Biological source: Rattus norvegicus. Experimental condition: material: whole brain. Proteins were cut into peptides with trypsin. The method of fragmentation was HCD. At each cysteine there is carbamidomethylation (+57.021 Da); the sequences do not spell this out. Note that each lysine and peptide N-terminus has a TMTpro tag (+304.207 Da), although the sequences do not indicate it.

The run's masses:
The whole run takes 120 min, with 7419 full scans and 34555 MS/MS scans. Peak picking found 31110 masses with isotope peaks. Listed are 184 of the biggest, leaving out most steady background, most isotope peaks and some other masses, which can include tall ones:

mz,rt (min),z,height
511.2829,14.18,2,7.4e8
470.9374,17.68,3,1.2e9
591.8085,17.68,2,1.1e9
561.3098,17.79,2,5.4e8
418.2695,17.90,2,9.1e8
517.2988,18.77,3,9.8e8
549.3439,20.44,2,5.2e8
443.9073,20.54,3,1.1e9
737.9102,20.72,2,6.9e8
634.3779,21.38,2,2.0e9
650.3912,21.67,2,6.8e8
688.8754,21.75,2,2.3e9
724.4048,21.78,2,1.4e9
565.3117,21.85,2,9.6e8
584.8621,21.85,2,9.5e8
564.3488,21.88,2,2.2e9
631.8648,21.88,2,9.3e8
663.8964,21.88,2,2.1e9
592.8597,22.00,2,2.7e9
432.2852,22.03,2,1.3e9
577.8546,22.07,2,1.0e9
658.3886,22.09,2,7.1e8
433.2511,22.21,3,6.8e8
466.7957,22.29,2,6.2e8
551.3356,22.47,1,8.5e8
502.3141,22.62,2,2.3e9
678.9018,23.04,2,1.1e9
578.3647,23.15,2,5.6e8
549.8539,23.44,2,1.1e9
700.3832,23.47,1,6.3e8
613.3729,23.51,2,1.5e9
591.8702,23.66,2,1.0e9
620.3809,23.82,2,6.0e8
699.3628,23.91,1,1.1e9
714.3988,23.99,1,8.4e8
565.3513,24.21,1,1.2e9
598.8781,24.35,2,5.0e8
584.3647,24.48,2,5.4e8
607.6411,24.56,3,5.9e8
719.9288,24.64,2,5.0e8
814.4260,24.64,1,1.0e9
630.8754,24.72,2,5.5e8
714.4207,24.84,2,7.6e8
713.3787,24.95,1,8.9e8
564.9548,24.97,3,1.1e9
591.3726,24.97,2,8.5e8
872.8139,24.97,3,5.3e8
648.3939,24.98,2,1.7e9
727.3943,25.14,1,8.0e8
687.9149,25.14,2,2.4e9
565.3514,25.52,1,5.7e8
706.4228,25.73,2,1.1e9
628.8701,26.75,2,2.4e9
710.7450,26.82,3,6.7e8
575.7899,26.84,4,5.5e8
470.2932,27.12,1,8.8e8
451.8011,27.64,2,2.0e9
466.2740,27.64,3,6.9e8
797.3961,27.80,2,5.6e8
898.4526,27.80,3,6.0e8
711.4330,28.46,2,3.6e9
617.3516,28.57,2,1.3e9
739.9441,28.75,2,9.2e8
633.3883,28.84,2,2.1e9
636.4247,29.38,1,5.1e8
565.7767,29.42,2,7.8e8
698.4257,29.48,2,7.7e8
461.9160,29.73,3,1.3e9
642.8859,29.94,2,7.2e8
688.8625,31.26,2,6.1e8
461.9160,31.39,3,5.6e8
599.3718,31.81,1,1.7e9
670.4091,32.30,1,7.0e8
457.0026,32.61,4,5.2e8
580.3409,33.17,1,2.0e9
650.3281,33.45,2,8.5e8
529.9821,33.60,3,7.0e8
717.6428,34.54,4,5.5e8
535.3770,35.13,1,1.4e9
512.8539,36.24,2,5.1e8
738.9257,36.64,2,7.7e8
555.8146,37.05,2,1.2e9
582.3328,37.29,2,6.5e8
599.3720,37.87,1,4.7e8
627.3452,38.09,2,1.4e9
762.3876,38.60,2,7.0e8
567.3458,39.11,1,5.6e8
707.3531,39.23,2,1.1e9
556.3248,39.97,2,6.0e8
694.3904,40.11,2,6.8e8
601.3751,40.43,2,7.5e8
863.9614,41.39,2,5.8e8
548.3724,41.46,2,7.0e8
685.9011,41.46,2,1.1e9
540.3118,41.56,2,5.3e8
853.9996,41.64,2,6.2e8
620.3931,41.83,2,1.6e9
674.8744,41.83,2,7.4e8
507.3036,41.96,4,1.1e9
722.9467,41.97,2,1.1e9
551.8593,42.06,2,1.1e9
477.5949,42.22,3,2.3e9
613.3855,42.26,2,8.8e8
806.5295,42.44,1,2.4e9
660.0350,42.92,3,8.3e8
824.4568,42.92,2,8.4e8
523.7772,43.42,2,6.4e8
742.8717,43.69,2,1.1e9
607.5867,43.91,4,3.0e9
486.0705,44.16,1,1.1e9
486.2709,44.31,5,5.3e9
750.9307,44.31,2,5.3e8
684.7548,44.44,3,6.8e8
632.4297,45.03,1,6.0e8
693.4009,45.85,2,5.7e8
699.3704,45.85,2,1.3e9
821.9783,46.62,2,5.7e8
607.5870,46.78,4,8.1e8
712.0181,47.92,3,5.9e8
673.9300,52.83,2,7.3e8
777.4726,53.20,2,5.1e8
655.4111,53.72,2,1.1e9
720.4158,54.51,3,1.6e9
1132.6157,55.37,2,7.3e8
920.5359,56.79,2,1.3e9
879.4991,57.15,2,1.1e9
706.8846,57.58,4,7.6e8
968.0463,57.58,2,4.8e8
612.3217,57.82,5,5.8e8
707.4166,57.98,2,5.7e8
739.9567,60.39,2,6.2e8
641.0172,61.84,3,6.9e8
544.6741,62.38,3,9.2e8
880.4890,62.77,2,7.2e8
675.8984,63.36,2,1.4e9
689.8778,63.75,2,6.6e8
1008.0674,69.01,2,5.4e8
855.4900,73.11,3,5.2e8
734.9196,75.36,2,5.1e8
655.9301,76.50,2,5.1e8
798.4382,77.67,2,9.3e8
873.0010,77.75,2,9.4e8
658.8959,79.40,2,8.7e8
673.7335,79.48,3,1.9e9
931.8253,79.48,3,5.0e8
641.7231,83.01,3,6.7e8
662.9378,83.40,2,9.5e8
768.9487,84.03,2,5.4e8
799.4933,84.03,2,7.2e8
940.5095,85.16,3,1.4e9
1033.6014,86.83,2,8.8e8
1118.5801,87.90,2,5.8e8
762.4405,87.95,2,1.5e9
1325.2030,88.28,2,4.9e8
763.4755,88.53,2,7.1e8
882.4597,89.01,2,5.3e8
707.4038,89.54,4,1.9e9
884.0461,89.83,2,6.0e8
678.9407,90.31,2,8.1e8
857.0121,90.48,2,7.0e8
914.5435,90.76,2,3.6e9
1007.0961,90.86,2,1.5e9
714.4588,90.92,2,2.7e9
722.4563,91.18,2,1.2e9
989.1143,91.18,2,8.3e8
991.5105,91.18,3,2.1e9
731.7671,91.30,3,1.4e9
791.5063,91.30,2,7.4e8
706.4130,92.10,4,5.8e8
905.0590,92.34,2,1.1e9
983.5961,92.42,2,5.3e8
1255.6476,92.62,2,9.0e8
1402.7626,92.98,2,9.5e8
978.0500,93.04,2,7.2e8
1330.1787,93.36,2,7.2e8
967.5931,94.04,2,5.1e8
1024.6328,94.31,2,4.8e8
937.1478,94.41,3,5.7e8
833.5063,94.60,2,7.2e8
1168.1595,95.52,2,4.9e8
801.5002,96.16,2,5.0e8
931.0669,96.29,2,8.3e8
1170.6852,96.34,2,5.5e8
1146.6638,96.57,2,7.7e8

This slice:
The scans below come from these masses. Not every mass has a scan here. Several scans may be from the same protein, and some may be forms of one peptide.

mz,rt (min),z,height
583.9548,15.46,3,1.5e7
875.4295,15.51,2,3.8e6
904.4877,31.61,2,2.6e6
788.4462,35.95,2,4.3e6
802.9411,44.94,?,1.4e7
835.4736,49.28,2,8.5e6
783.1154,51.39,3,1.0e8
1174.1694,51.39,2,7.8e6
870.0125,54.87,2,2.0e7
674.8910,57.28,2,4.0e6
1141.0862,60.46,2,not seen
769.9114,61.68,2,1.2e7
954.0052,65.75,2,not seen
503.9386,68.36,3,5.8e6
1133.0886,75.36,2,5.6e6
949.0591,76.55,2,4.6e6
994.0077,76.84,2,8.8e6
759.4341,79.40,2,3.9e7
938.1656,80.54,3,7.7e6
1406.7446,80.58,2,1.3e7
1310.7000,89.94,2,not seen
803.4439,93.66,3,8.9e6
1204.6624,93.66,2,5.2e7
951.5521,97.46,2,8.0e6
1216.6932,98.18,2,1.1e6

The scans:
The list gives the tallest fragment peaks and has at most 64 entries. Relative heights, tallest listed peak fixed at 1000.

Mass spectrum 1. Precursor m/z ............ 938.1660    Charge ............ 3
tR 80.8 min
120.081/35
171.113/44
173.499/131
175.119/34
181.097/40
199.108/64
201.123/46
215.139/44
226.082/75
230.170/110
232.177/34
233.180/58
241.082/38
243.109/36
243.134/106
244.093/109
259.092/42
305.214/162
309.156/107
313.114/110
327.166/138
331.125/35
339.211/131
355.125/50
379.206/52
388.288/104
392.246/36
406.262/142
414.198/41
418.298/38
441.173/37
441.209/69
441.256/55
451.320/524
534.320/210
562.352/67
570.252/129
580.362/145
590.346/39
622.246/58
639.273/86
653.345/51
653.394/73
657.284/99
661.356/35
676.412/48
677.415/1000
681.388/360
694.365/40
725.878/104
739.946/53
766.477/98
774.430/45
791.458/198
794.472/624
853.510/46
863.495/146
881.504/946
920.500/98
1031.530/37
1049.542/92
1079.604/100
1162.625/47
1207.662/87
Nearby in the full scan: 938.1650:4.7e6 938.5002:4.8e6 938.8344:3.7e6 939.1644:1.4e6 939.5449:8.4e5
Putative peptide: TQFLSPTQNESLLEENPEK 0.99
Protein: AP-3 complex subunit beta (Ap3b2, A0ABK0LE23)
Marked peaks: 120.08 (F immonium); 171.11 (internal PT-CO); 181.10 (internal PT-H2O); 199.11 (internal PT); 201.12 (internal LS); 215.14 (internal LE-CO); 226.08 (internal NE-H2O); 241.08 (internal EE-H2O); 243.11 (internal QN); 243.13 (internal LE); 244.09 (internal NE); 259.09 (internal EE); 305.21 (whole tag); 309.16 (internal PTQ-H2O); 313.11 (internal NES-H2O); 327.17 (internal PTQ); 331.13 (internal NES); 339.21 (y3^2); 406.26 (b1); 414.20 (internal SPTQ); 441.21 (internal PTQN); 451.32 (y1); 534.32 (b2); 562.35 (y2-H2O); 570.25 (internal PTQNE); 580.36 (y2); 653.39 (a3); 657.28 (internal PTQNES); 677.42 (y3); 681.39 (b3); 766.48 (a4); 774.43 (y4-NH3); 791.46 (y4); 794.47 (b4); 853.51 (a5); 863.50 (b5-H2O); 881.50 (b5); 920.50 (y5); 1031.53 (y6-H2O); 1049.54 (y6); 1079.60 (b7); 1162.63 (y7); 1207.66 (b8)

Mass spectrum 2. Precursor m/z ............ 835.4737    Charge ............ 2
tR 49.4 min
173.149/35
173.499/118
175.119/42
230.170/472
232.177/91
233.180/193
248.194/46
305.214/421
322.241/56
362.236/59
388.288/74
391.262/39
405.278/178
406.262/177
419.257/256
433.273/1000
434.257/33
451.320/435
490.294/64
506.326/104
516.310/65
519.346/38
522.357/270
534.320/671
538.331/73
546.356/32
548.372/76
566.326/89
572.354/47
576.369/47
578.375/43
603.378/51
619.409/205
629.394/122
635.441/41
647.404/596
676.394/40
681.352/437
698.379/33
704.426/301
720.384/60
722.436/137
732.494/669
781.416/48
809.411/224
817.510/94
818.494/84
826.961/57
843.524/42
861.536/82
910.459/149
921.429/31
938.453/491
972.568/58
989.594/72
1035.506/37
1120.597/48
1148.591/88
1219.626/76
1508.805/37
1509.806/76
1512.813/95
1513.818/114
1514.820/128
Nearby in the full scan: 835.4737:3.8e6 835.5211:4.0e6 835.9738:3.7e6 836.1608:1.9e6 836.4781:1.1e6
Putative peptide: NFDQEPLAK 0.99
Protein: Netrin receptor UNC5B (Unc5b, O08722)
Marked peaks: 305.21 (whole tag); 391.26 (a1); 419.26 (b1); 451.32 (y1); 522.36 (y2); 538.33 (a2); 566.33 (b2); 635.44 (y3); 681.35 (b3); 732.49 (y4); 781.42 (a4); 809.41 (b4); 826.96 (prec-NH3^2); 843.52 (y5-H2O); 861.54 (y5); 910.46 (a5); 921.43 (b5-NH3); 938.45 (b5); 972.57 (y6-NH3); 989.59 (y6); 1035.51 (b6); 1120.60 (a7); 1148.59 (b7); 1219.63 (b8)

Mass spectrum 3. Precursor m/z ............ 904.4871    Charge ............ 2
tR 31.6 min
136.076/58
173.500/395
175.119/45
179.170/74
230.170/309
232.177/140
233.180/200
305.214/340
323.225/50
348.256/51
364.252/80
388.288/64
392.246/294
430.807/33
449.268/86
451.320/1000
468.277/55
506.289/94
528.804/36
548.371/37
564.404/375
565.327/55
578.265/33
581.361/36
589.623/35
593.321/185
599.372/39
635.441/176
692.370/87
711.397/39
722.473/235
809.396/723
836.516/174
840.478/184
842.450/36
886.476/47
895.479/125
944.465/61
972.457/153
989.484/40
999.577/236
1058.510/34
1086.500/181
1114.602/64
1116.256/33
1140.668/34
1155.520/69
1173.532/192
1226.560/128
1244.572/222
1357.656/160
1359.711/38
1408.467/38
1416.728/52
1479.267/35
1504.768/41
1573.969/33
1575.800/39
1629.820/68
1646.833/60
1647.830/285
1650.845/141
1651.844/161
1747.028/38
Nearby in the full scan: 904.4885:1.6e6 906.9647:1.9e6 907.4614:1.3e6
Putative peptide: SGGSTDYNSALK 0.99
Protein: Ig-like domain-containing protein (A0ABK0LCY3)
Marked peaks: 136.08 (Y immonium); 305.21 (whole tag); 364.25 (a1); 392.25 (b1); 449.27 (b2); 451.32 (y1); 506.29 (b3); 564.40 (y2); 565.33 (a4); 593.32 (b4); 635.44 (y3); 722.47 (y4); 809.40 (b6); 836.52 (y5); 895.48 (prec-H2O^2); 944.47 (a7); 972.46 (b7); 999.58 (y6); 1058.51 (a8); 1086.50 (b8); 1114.60 (y7); 1155.52 (b9-H2O); 1173.53 (b9); 1226.56 (b10-H2O); 1244.57 (b10); 1357.66 (b11); 1359.71 (y10); 1416.73 (y11)

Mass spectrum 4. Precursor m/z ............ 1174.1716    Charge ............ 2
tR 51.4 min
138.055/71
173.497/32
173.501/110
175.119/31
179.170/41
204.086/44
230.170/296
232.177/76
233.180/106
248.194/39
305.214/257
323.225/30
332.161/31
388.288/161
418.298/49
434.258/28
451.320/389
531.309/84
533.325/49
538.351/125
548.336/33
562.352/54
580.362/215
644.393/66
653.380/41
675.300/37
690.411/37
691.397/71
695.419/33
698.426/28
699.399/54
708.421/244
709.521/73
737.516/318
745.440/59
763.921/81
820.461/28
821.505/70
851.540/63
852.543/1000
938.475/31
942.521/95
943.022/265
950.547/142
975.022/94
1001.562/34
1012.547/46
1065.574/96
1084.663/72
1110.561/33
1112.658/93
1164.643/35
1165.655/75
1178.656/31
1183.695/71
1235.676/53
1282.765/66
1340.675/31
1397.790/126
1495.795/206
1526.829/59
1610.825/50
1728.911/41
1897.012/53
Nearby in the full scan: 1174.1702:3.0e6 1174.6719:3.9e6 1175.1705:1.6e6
Putative peptide: KDPYAVDEIQEK 0.99
Protein: Versican core protein (Vcan, D4A8Y6)
Marked peaks: 305.21 (whole tag); 332.16 (internal PYA); 451.32 (y1); 562.35 (y2-H2O); 580.36 (y2); 675.30 (internal PYAVDE); 690.41 (y3-H2O); 691.40 (y3-NH3); 699.40 (b7^2); 708.42 (y3); 709.52 (a1); 737.52 (b1); 763.92 (b8^2); 820.46 (b9^2); 821.51 (y4); 852.54 (b2); 950.55 (y5); 1065.57 (y6); 1084.66 (a4); 1112.66 (b4); 1164.64 (y7); 1165.66 (prec-NH3^2); 1183.70 (b5); 1235.68 (y8); 1282.77 (b6); 1397.79 (b7); 1495.80 (y10); 1526.83 (b8); 1610.83 (y11); 1897.01 (b11)

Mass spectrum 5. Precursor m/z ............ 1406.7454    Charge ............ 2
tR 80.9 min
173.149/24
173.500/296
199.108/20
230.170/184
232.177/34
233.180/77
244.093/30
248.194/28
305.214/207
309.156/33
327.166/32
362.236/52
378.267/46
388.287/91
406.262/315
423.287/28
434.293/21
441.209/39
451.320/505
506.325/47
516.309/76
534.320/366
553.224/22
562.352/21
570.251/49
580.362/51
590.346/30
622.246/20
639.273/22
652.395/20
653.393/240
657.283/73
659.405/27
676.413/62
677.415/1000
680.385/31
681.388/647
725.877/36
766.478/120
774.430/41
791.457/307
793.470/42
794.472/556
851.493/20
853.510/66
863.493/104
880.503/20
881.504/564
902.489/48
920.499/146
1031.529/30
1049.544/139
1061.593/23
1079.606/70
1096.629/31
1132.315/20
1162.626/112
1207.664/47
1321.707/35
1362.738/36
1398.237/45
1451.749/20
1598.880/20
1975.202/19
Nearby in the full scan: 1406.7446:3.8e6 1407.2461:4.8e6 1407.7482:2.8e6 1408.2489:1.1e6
The same neutral mass as scan 1, at another charge and at about the same time. Shared peaks include that scan's b8, y1, y2, y3, y4, y5, y6 and y7.
Putative peptide: TQFLSPTQNESLLEENPEK 0.99
Protein: AP-3 complex subunit beta (Ap3b2, A0ABK0LE23)
Marked peaks: 199.11 (internal PT); 244.09 (internal NE); 305.21 (whole tag); 309.16 (internal PTQ-H2O); 327.17 (internal PTQ); 378.27 (a1); 406.26 (b1); 434.29 (y1-NH3); 441.21 (internal PTQN); 451.32 (y1); 506.33 (a2); 516.31 (b2-H2O); 534.32 (b2); 562.35 (y2-H2O); 570.25 (internal PTQNE); 580.36 (y2); 653.39 (a3); 657.28 (internal PTQNES); 659.41 (y3-H2O); 677.42 (y3); 681.39 (b3); 766.48 (a4); 774.43 (y4-NH3); 791.46 (y4); 794.47 (b4); 853.51 (a5); 863.49 (b5-H2O); 881.50 (b5); 902.49 (y5-H2O); 920.50 (y5); 1031.53 (y6-H2O); 1049.54 (y6); 1061.59 (b7-H2O); 1079.61 (b7); 1162.63 (y7); 1207.66 (b8); 1321.71 (b9); 1362.74 (y9); 1398.24 (prec-NH3^2)

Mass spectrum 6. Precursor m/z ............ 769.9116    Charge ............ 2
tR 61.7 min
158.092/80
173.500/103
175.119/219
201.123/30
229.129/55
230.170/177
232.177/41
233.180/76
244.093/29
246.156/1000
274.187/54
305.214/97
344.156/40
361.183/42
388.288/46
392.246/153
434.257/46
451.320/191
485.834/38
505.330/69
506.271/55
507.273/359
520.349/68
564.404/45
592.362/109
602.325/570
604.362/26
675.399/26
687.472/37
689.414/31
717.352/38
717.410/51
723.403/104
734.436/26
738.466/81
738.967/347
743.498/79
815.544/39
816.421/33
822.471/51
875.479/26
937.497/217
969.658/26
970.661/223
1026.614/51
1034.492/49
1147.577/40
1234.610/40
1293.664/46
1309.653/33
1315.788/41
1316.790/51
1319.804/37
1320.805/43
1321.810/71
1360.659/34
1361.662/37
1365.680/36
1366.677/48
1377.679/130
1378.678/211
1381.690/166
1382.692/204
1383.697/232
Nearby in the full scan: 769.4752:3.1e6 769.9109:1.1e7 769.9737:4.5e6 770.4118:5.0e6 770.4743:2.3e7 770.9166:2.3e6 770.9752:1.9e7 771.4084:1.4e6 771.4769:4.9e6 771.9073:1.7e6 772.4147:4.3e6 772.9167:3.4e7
Putative peptide: SLSMVDLQDAR 0.99
Protein: Disabled homolog 2-interacting protein (Dab2ip, Q6P730)
Marked peaks: 158.09 (y1-NH3); 175.12 (y1); 201.12 (internal LS); 229.13 (y2-NH3); 244.09 (internal QD); 246.16 (y2); 305.21 (whole tag); 344.16 (y3-NH3); 361.18 (y3); 392.25 (b1); 505.33 (b2); 592.36 (b3); 602.33 (y5); 717.35 (y6); 723.40 (b4); 816.42 (y7); 822.47 (b5); 937.50 (b6); 1034.49 (y9); 1147.58 (y10); 1293.66 (b9)

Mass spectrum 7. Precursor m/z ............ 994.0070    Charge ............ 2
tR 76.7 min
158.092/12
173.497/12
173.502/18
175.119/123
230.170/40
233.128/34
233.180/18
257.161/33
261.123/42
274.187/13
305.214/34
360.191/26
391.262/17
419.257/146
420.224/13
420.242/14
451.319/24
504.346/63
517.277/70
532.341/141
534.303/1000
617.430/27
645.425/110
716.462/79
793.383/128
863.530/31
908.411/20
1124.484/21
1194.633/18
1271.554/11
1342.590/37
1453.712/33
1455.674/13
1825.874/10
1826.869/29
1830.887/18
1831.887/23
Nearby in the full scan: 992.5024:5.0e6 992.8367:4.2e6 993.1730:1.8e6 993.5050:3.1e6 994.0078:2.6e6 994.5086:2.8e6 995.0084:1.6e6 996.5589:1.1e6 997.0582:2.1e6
Putative peptide: NLIAFSEDGSDPYVR 0.99
Protein: Extended synaptotagmin 2 (Esyt2, A0ABK0L8J3)
Marked peaks: 158.09 (y1-NH3); 175.12 (y1); 233.13 (internal PY-CO); 257.16 (y2-NH3); 261.12 (internal PY); 274.19 (y2); 305.21 (whole tag); 360.19 (internal PYV); 391.26 (a1); 419.26 (b1); 420.22 (y3-NH3); 504.35 (a2); 517.28 (y4-NH3); 532.34 (b2); 534.30 (y4); 617.43 (a3); 645.43 (b3); 716.46 (b4); 793.38 (y7); 863.53 (b5); 908.41 (y8); 1124.48 (y10); 1194.63 (b8); 1271.55 (y11); 1342.59 (y12); 1453.71 (b11); 1455.67 (y13)

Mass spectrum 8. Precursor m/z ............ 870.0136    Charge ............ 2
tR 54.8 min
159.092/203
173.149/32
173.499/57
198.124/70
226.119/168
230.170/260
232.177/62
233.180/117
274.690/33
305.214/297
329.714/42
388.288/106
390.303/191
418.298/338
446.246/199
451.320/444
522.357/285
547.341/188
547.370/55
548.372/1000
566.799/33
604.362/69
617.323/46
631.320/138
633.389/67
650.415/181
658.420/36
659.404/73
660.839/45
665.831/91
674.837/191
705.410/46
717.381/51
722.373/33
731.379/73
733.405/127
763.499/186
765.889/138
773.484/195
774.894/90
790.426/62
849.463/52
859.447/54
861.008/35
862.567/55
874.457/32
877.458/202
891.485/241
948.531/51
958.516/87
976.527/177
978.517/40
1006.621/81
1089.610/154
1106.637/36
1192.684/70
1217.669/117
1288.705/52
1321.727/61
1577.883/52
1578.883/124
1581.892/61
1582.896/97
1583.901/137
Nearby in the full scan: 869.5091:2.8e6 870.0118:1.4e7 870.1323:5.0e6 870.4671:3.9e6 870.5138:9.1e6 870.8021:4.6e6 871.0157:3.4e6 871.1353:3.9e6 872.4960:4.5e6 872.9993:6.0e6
Putative peptide: IEGEGSVLQAK 0.99
Protein: Major vault protein (Mvp, Q62667)
Marked peaks: 305.21 (whole tag); 390.30 (a1); 418.30 (b1); 451.32 (y1); 522.36 (y2); 547.34 (b2); 604.36 (b3); 633.39 (y3-NH3); 650.42 (y3); 705.41 (a4); 733.41 (b4); 763.50 (y4); 790.43 (b5); 849.46 (a6); 859.45 (b6-H2O); 861.01 (prec-H2O^2); 862.57 (y5); 877.46 (b6); 948.53 (a7); 958.52 (b7-H2O); 976.53 (b7); 1006.62 (y7); 1089.61 (b8); 1192.68 (y9); 1217.67 (b9); 1288.71 (b10); 1321.73 (y10)

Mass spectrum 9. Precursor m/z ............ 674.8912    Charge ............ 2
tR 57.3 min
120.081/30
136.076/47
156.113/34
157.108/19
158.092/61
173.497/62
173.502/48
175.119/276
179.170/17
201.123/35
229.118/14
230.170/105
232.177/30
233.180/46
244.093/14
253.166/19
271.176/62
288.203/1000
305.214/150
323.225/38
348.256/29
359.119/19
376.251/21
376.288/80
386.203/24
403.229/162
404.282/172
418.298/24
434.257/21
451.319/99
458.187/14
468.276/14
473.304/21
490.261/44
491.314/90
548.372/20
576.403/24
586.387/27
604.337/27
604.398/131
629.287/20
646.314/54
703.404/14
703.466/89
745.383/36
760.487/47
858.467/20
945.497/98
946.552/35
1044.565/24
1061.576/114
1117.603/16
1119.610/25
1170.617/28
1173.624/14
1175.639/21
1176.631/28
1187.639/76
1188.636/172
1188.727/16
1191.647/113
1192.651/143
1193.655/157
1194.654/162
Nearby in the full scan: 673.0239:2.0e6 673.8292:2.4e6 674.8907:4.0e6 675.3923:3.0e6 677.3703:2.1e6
Putative peptide: VSLVGADDLR 0.99
Protein: Scribble planar cell polarity protein (Scrib, A0ABK0LKA1)
Marked peaks: 157.11 (y1-H2O); 158.09 (y1-NH3); 175.12 (y1); 201.12 (internal SL); 229.12 (internal DL); 244.09 (internal GAD); 271.18 (y2-NH3); 288.20 (y2); 305.21 (whole tag); 359.12 (internal GADD); 376.29 (a1); 386.20 (y3-NH3); 403.23 (y3); 404.28 (b1); 473.30 (b2-H2O); 491.31 (b2); 576.40 (a3); 586.39 (b3-H2O); 604.40 (b3); 629.29 (y6-NH3); 646.31 (y6); 703.47 (b4); 745.38 (y7); 760.49 (b5); 858.47 (y8); 945.50 (y9); 946.55 (b7); 1061.58 (b8)

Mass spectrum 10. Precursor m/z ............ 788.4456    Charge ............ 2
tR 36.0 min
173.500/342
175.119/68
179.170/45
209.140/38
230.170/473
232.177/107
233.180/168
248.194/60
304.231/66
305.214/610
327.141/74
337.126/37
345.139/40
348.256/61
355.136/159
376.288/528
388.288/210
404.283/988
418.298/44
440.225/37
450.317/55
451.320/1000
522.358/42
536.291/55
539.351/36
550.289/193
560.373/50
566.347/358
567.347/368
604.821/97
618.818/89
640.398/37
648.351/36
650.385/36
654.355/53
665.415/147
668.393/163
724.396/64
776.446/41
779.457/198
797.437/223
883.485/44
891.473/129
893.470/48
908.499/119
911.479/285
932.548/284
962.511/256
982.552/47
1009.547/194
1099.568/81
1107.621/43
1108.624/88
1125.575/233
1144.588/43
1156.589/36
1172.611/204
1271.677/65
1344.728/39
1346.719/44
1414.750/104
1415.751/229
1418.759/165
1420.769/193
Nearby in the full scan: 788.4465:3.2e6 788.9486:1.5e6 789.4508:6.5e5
Putative peptide: VYTENVDK 0.99
Protein: Extended synaptotagmin 2 (Esyt2, A0ABK0L8J3)
Marked peaks: 305.21 (whole tag); 345.14 (internal TEN); 376.29 (a1); 404.28 (b1); 451.32 (y1); 539.35 (a2); 566.35 (y2); 567.35 (b2); 640.40 (a3); 650.39 (b3-H2O); 665.42 (y3); 668.39 (b3); 779.46 (y4); 797.44 (b4); 883.49 (a5); 891.47 (y5-NH3); 893.47 (b5-H2O); 908.50 (y5); 911.48 (b5); 1009.55 (y6); 1125.58 (b7); 1172.61 (y7)

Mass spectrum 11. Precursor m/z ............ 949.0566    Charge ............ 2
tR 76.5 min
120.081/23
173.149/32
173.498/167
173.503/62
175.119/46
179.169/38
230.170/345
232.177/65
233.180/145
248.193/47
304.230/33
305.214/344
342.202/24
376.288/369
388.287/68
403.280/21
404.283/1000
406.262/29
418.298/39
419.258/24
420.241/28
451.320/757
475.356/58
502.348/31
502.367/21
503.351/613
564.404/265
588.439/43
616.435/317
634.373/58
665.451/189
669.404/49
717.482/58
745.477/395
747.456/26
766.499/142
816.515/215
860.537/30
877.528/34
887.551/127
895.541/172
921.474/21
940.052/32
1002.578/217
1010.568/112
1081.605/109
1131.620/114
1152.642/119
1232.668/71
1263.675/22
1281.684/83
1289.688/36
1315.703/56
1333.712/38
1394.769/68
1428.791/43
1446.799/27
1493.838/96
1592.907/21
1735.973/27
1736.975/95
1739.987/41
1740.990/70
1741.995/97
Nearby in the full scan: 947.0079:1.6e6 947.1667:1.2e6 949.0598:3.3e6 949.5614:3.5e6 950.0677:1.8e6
Putative peptide: VVLEAADETTLK 0.99
Protein: peptidyl-tRNA hydrolase (Ptrhd1, D3ZBG6)
Marked peaks: 305.21 (whole tag); 342.20 (internal VLE); 376.29 (a1); 404.28 (b1); 451.32 (y1); 475.36 (a2); 503.35 (b2); 564.40 (y2); 588.44 (a3); 616.44 (b3); 665.45 (y3); 717.48 (a4); 745.48 (b4); 766.50 (y4); 816.52 (b5); 877.53 (y5-H2O); 887.55 (b6); 895.54 (y5); 940.05 (prec-H2O^2); 1002.58 (b7); 1010.57 (y6); 1081.61 (y7); 1131.62 (b8); 1152.64 (y8); 1232.67 (b9); 1263.68 (y9-H2O); 1281.68 (y9); 1315.70 (b10-H2O); 1333.71 (b10); 1394.77 (y10); 1428.79 (b11-H2O); 1446.80 (b11); 1493.84 (y11)

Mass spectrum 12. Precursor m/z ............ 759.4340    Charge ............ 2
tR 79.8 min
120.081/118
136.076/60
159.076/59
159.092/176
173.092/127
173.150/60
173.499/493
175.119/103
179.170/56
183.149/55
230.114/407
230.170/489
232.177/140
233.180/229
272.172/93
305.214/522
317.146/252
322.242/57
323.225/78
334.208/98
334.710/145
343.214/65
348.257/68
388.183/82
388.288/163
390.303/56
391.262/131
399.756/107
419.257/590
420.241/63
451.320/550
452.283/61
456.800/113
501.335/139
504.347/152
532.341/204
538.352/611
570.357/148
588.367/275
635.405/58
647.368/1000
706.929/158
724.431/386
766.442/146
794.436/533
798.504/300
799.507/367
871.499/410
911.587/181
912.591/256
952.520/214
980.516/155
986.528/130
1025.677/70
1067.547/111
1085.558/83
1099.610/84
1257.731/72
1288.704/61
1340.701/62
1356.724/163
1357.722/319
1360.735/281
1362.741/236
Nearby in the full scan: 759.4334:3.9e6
Putative peptide: NLDFWSK 0.99
Protein: Protein unc-13 homolog A (Unc13a, Q62768)
Marked peaks: 120.08 (F immonium); 159.09 (W immonium); 305.21 (whole tag); 391.26 (a1); 419.26 (b1); 451.32 (y1); 504.35 (a2); 532.34 (b2); 538.35 (y2); 647.37 (b3); 724.43 (y3); 766.44 (a4); 794.44 (b4); 871.50 (y4); 952.52 (a5); 980.52 (b5); 986.53 (y5); 1067.55 (b6); 1099.61 (y6)

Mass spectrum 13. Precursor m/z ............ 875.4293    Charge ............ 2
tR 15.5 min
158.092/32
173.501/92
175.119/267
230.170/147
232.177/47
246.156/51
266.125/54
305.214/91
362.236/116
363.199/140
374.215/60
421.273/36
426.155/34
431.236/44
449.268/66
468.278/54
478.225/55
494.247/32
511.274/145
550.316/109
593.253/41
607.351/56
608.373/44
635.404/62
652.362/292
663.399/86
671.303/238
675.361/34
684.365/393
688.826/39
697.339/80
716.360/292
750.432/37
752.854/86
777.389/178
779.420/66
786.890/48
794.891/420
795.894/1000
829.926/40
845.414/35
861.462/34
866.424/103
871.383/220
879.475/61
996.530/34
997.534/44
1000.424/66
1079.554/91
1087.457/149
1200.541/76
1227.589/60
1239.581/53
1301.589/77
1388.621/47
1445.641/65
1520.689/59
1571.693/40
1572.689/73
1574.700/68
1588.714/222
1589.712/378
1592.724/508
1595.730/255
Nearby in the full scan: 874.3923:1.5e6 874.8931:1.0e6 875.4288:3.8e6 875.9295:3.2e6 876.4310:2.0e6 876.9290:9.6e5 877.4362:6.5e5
Putative peptide: GSTISEAECHQAR 0.99
Protein: PHD finger protein 24 (Phf24, A0A8I6GMB9)
Marked peaks: 158.09 (y1-NH3); 175.12 (y1); 246.16 (y2); 305.21 (whole tag); 362.24 (b1); 374.22 (y3); 421.27 (a2); 426.16 (internal CHQ); 449.27 (b2); 494.25 (y4-NH3); 511.27 (y4); 550.32 (b3); 635.40 (a4); 663.40 (b4); 671.30 (y5); 688.83 (b10^2); 750.43 (b5); 752.85 (b11^2); 861.46 (b6-H2O); 866.42 (prec-H2O^2); 871.38 (y7); 879.48 (b6); 1000.42 (y8); 1079.55 (b8); 1087.46 (y9); 1200.54 (y10); 1239.58 (b9); 1301.59 (y11); 1388.62 (y12)

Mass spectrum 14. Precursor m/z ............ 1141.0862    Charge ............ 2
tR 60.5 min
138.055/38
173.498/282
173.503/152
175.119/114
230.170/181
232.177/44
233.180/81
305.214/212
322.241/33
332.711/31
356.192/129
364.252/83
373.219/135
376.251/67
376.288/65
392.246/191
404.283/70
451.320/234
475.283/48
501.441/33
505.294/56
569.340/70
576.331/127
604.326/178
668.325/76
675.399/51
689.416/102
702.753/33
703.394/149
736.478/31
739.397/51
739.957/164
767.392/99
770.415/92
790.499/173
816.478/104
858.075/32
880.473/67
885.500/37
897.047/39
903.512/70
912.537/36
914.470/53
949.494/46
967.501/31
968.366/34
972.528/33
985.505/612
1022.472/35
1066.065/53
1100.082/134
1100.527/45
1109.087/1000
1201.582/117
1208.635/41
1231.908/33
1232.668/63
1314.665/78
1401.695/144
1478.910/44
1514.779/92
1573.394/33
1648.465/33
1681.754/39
Putative peptide: SM[Oxidation]EVLSITDAGSGGSPVPTR 0.99
Protein: Serine/threonine-protein kinase BRSK1 (Brsk1, B2DD29)
Marked peaks: 175.12 (y1); 305.21 (whole tag); 356.19 (y3-NH3); 364.25 (a1); 373.22 (y3); 392.25 (b1); 475.28 (b2-CH4SO); 569.34 (y5); 604.33 (b3-CH4SO); 668.33 (b3); 703.39 (b4-CH4SO); 739.40 (a4); 767.39 (b4); 770.42 (y8); 816.48 (b5-CH4SO); 880.47 (b5); 903.51 (b6-CH4SO); 914.47 (y10); 949.49 (b6-H2O); 967.50 (b6); 985.51 (y11); 1100.53 (y12); 1109.09 (prec-CH4SO^2); 1201.58 (y13); 1232.67 (b9-CH4SO); 1314.67 (y14); 1401.70 (y15); 1514.78 (y16)

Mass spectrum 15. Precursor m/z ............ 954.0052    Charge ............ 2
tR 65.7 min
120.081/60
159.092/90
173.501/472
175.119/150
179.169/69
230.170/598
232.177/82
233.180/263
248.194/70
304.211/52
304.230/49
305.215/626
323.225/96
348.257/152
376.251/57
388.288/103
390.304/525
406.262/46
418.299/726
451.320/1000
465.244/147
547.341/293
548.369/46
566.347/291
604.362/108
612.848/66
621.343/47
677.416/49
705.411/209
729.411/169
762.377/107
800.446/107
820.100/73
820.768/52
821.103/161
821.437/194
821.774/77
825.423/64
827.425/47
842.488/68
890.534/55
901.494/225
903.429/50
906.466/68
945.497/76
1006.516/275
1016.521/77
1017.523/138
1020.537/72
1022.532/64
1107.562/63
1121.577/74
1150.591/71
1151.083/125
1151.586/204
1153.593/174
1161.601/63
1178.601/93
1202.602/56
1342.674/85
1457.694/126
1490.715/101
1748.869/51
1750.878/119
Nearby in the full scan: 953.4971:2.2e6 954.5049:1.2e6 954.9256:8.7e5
Putative peptide: IEGTWDTAYDK 0.99
Protein: Adhesion G protein-coupled receptor L3 (Adgrl3, Q9Z173)
Marked peaks: 159.09 (W immonium); 305.22 (whole tag); 390.30 (a1); 418.30 (b1); 451.32 (y1); 547.34 (b2); 566.35 (y2); 604.36 (b3); 677.42 (a4); 705.41 (b4); 729.41 (y3); 800.45 (y4); 901.49 (y5); 945.50 (prec-NH3^2); 1006.52 (b6); 1016.52 (y6); 1107.56 (b7); 1178.60 (b8); 1202.60 (y7)

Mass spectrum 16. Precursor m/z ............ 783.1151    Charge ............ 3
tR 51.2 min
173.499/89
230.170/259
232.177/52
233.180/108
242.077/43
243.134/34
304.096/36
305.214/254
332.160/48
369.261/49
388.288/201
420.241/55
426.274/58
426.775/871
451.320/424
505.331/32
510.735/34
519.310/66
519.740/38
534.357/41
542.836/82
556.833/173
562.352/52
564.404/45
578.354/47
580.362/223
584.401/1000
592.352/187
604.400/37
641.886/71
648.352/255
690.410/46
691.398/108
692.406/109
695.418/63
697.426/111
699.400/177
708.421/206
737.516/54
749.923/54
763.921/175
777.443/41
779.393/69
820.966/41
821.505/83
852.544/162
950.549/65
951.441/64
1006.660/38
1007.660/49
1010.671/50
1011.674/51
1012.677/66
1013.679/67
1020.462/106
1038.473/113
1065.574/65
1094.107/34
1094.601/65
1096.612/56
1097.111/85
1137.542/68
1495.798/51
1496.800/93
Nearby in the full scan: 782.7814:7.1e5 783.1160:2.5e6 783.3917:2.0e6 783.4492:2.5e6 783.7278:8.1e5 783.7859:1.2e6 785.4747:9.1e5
The same neutral mass as scan 4, at another charge and at about the same time. Recurring here: scan 4's b8^2, y1, y2, y3, y4, y5, y6 and y10.
Putative peptide: KDPYAVDEIQEK 0.99
Protein: Versican core protein (Vcan, D4A8Y6)
Marked peaks: 243.13 (internal EI); 305.21 (whole tag); 332.16 (internal PYA); 369.26 (b1^2); 426.78 (b2^2); 451.32 (y1); 556.83 (b4^2); 562.35 (y2-H2O); 580.36 (y2); 592.35 (b5^2); 641.89 (b6^2); 690.41 (y3-H2O); 691.40 (y3-NH3); 699.40 (b7^2); 708.42 (y3); 737.52 (b1); 763.92 (b8^2); 777.44 (prec-NH3^3); 821.51 (y4); 852.54 (b2); 950.55 (y5); 1065.57 (y6); 1495.80 (y10)

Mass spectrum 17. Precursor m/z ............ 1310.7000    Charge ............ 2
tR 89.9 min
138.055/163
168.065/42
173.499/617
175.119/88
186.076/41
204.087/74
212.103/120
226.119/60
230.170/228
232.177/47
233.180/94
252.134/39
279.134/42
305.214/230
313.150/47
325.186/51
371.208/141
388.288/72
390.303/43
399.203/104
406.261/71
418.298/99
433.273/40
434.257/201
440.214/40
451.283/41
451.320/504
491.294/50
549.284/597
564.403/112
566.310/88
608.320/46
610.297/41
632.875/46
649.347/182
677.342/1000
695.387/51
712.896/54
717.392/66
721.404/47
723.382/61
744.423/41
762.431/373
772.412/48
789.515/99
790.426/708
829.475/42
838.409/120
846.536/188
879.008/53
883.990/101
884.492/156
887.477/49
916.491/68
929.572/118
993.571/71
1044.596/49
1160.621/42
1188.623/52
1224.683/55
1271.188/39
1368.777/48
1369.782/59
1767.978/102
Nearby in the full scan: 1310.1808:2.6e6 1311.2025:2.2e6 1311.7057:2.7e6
Putative peptide: EDQLPPGFPNIDM[Oxidation]GPQLK 0.99
Protein: Receptor-type tyrosine-protein phosphatase S (Ptprs, Q64605)
Marked peaks: 212.10 (internal PN); 226.12 (internal PQ); 252.13 (internal PPG); 305.21 (whole tag); 325.19 (internal PNI); 399.20 (internal PPGF); 406.26 (a1); 434.26 (b1); 440.21 (internal PNID); 451.32 (y1); 549.28 (b2); 564.40 (y2); 610.30 (internal PPGFPN); 649.35 (a3); 677.34 (b3); 762.43 (a4); 772.41 (b4-H2O); 789.52 (y4); 790.43 (b4); 846.54 (y5); 887.48 (b5); 929.57 (y6-CH4SO); 993.57 (y6); 1044.60 (y7-CH4SO); 1160.62 (a8); 1188.62 (b8); 1368.78 (y10-CH4SO); 1369.78 (y10-CH4SO+i)

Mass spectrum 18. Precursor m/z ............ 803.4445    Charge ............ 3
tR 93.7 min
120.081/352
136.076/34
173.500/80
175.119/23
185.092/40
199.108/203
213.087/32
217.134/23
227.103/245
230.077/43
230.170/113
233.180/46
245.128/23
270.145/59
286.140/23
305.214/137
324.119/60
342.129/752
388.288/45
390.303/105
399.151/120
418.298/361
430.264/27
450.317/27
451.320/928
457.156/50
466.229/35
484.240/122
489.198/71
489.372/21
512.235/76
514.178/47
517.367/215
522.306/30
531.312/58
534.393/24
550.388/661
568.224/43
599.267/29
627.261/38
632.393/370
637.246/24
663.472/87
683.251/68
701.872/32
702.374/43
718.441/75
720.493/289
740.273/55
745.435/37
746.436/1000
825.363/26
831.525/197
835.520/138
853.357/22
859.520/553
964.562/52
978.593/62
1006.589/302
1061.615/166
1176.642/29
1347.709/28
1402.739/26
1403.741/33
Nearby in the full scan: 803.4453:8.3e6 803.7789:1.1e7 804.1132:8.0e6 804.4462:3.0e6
Putative peptide: LVDNIFPEDPEDGLVK 0.99
Protein: a variant or close relative of EFR3 homolog A (Efr3a, A0ABK0LXL3)
Marked peaks: 120.08 (F immonium); 185.09 (internal DP-CO); 199.11 (internal PE-CO); 213.09 (internal DP); 217.13 (internal FP-CO); 227.10 (internal PE); 230.08 (internal DN); 245.13 (internal FP); 286.14 (internal DGL); 305.21 (whole tag); 324.12 (internal PED-H2O); 342.13 (internal PED); 390.30 (a1); 399.15 (internal PEDG); 418.30 (b1); 451.32 (y1); 457.16 (internal DPED); 489.20 (internal FPED); 489.37 (a2); 512.24 (internal PEDGL); 517.37 (b2); 522.31 (y7-H2O^2); 531.31 (y7^2); 550.39 (y2); 568.22 (internal PEDPE); 632.39 (b3); 663.47 (y3); 683.25 (internal PEDPED); 701.87 (y10^2); 702.37 (y10^2+i); 718.44 (a4); 720.49 (y4); 746.44 (b4); 831.53 (a5); 835.52 (y5); 859.52 (b5); 964.56 (y6); 978.59 (a6); 1006.59 (b6); 1061.62 (y7); 1176.64 (y8); 1347.71 (b9); 1402.74 (y10); 1403.74 (y10+i)

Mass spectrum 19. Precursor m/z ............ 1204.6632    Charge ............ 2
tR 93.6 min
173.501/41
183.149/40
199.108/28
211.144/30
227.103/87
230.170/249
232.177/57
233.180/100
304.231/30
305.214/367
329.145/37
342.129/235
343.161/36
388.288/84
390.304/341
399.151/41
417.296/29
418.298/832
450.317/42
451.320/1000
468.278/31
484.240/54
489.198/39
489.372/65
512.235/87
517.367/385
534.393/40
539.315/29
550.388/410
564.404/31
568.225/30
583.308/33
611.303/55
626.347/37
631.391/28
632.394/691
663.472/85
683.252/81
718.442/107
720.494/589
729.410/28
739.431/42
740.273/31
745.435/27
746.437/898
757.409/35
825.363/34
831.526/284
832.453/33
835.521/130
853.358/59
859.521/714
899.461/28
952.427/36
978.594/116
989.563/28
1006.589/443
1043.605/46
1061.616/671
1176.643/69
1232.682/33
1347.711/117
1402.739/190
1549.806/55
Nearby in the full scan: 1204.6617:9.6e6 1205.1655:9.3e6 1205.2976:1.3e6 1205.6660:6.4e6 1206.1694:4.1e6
The same neutral mass as scan 18, at another charge and at about the same time. Shared peaks include that scan's y1, y2, y3, y4, y5, y7, y8 and y10.
Putative peptide: LVDNIFPEDPEDGLVK 0.99
Protein: a variant or close relative of EFR3 homolog A (Efr3a, A0ABK0LXL3)
Marked peaks: 199.11 (internal PE-CO); 227.10 (internal PE); 305.21 (whole tag); 329.15 (internal VDN); 342.13 (internal PED); 343.16 (internal DNI); 390.30 (a1); 399.15 (internal PEDG); 418.30 (b1); 451.32 (y1); 489.20 (internal FPED); 489.37 (a2); 512.24 (internal PEDGL); 517.37 (b2); 550.39 (y2); 568.23 (internal PEDPE); 611.30 (internal PEDGLV); 632.39 (b3); 663.47 (y3); 683.25 (internal PEDPED); 718.44 (a4); 720.49 (y4); 729.41 (b4-NH3); 746.44 (b4); 831.53 (a5); 835.52 (y5); 859.52 (b5); 978.59 (a6); 989.56 (b6-NH3); 1006.59 (b6); 1043.61 (y7-H2O); 1061.62 (y7); 1176.64 (y8); 1232.68 (b8); 1347.71 (b9); 1402.74 (y10); 1549.81 (y11)

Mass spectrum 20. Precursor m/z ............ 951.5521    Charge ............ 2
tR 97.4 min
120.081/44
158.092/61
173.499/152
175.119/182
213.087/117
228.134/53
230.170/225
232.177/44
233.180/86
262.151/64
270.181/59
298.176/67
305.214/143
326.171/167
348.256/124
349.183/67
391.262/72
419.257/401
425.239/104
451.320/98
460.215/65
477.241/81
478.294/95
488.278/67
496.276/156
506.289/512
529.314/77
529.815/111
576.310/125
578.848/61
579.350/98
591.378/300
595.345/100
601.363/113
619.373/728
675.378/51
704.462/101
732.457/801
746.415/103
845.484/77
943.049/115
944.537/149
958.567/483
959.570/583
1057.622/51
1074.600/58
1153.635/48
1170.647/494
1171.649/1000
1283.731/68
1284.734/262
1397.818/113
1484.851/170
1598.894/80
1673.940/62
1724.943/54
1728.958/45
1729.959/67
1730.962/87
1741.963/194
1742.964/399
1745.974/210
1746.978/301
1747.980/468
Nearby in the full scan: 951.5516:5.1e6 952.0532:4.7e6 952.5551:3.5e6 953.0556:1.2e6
Putative peptide: NSLLPDIVAVVQSSR 0.99
Protein: Nucleoside-triphosphatase, cancer-related (Ntpcr, A0A8I6GIM3)
Marked peaks: 158.09 (y1-NH3); 175.12 (y1); 213.09 (internal PD); 228.13 (internal VQ); 262.15 (y2); 270.18 (internal VAV); 305.21 (whole tag); 326.17 (internal LPD); 349.18 (y3); 391.26 (a1); 419.26 (b1); 425.24 (internal PDIV); 460.22 (y4-NH3); 477.24 (y4); 478.29 (a2); 488.28 (b2-H2O); 496.28 (internal PDIVA); 506.29 (b2); 576.31 (y5); 591.38 (a3); 595.35 (internal PDIVAV); 601.36 (b3-H2O); 619.37 (b3); 675.38 (y6); 704.46 (a4); 732.46 (b4); 746.42 (y7); 845.48 (y8); 944.54 (b6); 958.57 (y9); 959.57 (y9+i); 1057.62 (b7); 1170.65 (y11); 1283.73 (y12)

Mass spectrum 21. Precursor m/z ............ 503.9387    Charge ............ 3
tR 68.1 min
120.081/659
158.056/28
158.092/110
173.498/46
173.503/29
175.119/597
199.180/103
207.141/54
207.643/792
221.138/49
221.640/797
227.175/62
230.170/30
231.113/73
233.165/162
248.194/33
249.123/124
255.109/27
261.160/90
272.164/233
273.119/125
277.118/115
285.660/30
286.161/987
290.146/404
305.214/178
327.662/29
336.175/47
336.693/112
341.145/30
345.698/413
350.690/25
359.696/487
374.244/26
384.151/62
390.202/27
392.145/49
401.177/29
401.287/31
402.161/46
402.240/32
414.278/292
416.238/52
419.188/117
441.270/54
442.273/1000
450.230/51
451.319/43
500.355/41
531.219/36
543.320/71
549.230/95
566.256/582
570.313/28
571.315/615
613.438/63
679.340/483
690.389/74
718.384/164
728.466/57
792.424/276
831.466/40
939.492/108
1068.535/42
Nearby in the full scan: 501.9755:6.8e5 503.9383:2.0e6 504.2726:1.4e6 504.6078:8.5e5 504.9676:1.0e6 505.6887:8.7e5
Putative peptide: HEFLIFEDR 0.99
Protein: Uridine 5'-monophosphate synthase (Umps, A0ABK0M2N2)
Marked peaks: 120.08 (F immonium); 158.09 (y1-NH3); 175.12 (y1); 199.18 (internal LI-CO); 221.64 (b1^2); 227.18 (internal LI); 233.17 (internal FL-CO); 249.12 (internal EF-CO); 261.16 (internal FL); 273.12 (y2-NH3); 277.12 (internal EF); 286.16 (b2^2); 290.15 (y2); 305.21 (whole tag); 350.69 (b3-H2O^2); 359.70 (b3^2); 374.24 (internal FLI); 390.20 (internal EFL); 392.15 (internal FED); 401.18 (y3-H2O); 402.16 (y3-NH3); 414.28 (a1); 416.24 (b4^2); 419.19 (y3); 442.27 (b1); 543.32 (a2); 549.23 (y4-NH3); 566.26 (y4); 571.32 (b2); 679.34 (y5); 690.39 (a3); 718.38 (b3); 792.42 (y6); 831.47 (b4); 939.49 (y7); 1068.54 (y8)

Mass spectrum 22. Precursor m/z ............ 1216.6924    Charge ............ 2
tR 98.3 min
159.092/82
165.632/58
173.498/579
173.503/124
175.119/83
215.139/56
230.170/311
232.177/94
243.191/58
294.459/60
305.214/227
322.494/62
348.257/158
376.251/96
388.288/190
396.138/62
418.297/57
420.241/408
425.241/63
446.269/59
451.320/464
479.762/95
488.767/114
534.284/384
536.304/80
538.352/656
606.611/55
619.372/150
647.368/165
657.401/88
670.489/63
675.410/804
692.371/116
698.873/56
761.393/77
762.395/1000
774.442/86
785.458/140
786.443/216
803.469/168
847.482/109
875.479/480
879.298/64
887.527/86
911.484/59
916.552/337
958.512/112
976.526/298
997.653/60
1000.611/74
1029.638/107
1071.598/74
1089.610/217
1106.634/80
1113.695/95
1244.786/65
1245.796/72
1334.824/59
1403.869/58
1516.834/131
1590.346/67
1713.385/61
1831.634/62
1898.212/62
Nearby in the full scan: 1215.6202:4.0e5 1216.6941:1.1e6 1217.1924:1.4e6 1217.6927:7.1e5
Putative peptide: DNIDITLQWLIQHSK 0.99
Protein: Similar to ADP-ribosylation factor-like 10B (Predicted) (Arl8a, A6ICE2)
Marked peaks: 159.09 (W immonium); 215.14 (internal IT); 305.21 (whole tag); 420.24 (b1); 451.32 (y1); 534.28 (b2); 538.35 (y2); 619.37 (a3); 647.37 (b3); 657.40 (y3-H2O); 675.41 (y3); 762.40 (b4); 785.46 (y4-H2O); 786.44 (y4-NH3); 803.47 (y4); 847.48 (a5); 875.48 (b5); 916.55 (y5); 958.51 (b6-H2O); 976.53 (b6); 1029.64 (y6); 1071.60 (b7-H2O); 1089.61 (b7); 1516.83 (b10)

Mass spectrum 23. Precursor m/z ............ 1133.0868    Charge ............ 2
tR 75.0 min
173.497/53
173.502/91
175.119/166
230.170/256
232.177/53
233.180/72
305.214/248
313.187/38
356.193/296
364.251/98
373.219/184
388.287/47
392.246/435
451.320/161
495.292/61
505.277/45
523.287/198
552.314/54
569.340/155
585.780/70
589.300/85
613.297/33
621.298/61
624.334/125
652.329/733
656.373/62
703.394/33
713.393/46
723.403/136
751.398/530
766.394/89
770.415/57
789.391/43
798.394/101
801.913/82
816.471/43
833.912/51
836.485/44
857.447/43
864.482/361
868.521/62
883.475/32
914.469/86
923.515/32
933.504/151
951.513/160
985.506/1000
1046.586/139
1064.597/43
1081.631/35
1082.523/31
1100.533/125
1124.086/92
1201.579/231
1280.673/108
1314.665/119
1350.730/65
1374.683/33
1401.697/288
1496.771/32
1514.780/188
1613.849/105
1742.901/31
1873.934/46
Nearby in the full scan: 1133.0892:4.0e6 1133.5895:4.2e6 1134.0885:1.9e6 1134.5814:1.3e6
Against scan 14, this peptide measures about 16.00 Da lighter. The peaks in common include that scan's y8, y10, y11, y12, y13, y14, y15 and y16. Shifted by that mass: scan 14's b3 to 652.33, b4 to 751.40, b5 to 864.48, b6 to 951.51.
Putative peptide: SMEVLSITDAGSGGSPVPTR 0.99
Protein: Serine/threonine-protein kinase BRSK1 (Brsk1, B2DD29)
Marked peaks: 175.12 (y1); 305.21 (whole tag); 356.19 (y3-NH3); 364.25 (a1); 373.22 (y3); 392.25 (b1); 495.29 (a2); 505.28 (b2-H2O); 523.29 (b2); 552.31 (y5-NH3); 569.34 (y5); 624.33 (a3); 652.33 (b3); 656.37 (y6); 713.39 (y7); 723.40 (a4); 751.40 (b4); 770.42 (y8); 836.49 (a5); 857.45 (y9); 864.48 (b5); 914.47 (y10); 923.52 (a6); 933.50 (b6-H2O); 951.51 (b6); 985.51 (y11); 1046.59 (b7-H2O); 1064.60 (b7); 1082.52 (y12-H2O); 1100.53 (y12); 1124.09 (prec-H2O^2); 1201.58 (y13); 1280.67 (b9); 1314.67 (y14); 1401.70 (y15); 1496.77 (y16-H2O); 1514.78 (y16); 1613.85 (y17); 1742.90 (y18); 1873.93 (y19)

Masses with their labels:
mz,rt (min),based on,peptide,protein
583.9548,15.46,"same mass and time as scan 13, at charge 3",GSTISEAECHQAR,Phf24
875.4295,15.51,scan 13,GSTISEAECHQAR,Phf24
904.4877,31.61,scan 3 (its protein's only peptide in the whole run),SGGSTDYNSALK,Ig-like domain-containing protein (A0ABK0LCY3) (rests on one peptide)
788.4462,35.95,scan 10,VYTENVDK,Esyt2
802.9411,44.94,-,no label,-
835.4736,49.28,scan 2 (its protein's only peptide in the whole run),NFDQEPLAK,Unc5b (rests on one peptide)
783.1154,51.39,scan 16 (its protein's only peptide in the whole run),KDPYAVDEIQEK,Vcan (rests on one peptide)
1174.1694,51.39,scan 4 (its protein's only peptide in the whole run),KDPYAVDEIQEK,Vcan (rests on one peptide)
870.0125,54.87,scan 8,IEGEGSVLQAK,Mvp
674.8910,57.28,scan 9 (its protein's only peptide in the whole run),VSLVGADDLR,Scrib (rests on one peptide)
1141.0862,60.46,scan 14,SM[Oxidation]EVLSITDAGSGGSPVPTR,Brsk1
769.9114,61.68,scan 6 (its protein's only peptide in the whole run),SLSMVDLQDAR,Dab2ip (rests on one peptide)
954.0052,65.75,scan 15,IEGTWDTAYDK,Adgrl3
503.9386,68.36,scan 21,HEFLIFEDR,Umps
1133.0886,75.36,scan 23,SMEVLSITDAGSGGSPVPTR,Brsk1
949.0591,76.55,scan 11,VVLEAADETTLK,Ptrhd1
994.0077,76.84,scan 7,NLIAFSEDGSDPYVR,Esyt2
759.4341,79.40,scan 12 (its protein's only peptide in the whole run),NLDFWSK,Unc13a (rests on one peptide)
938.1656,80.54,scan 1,TQFLSPTQNESLLEENPEK,Ap3b2
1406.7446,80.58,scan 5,TQFLSPTQNESLLEENPEK,Ap3b2
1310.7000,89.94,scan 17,EDQLPPGFPNIDM[Oxidation]GPQLK,Ptprs
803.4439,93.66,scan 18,LVDNIFPEDPEDGLVK,a variant or close relative of Efr3a
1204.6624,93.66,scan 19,LVDNIFPEDPEDGLVK,a variant or close relative of Efr3a
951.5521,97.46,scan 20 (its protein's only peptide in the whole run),NSLLPDIVAVVQSSR,Ntpcr (rests on one peptide)
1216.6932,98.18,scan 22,DNIDITLQWLIQHSK,Arl8a

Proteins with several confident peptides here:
- Scans 7 and 10: 2 peptides of Extended synaptotagmin 2 (Esyt2, A0ABK0L8J3). These scans cover residues 178-185 and 791-805 of its 900 residues.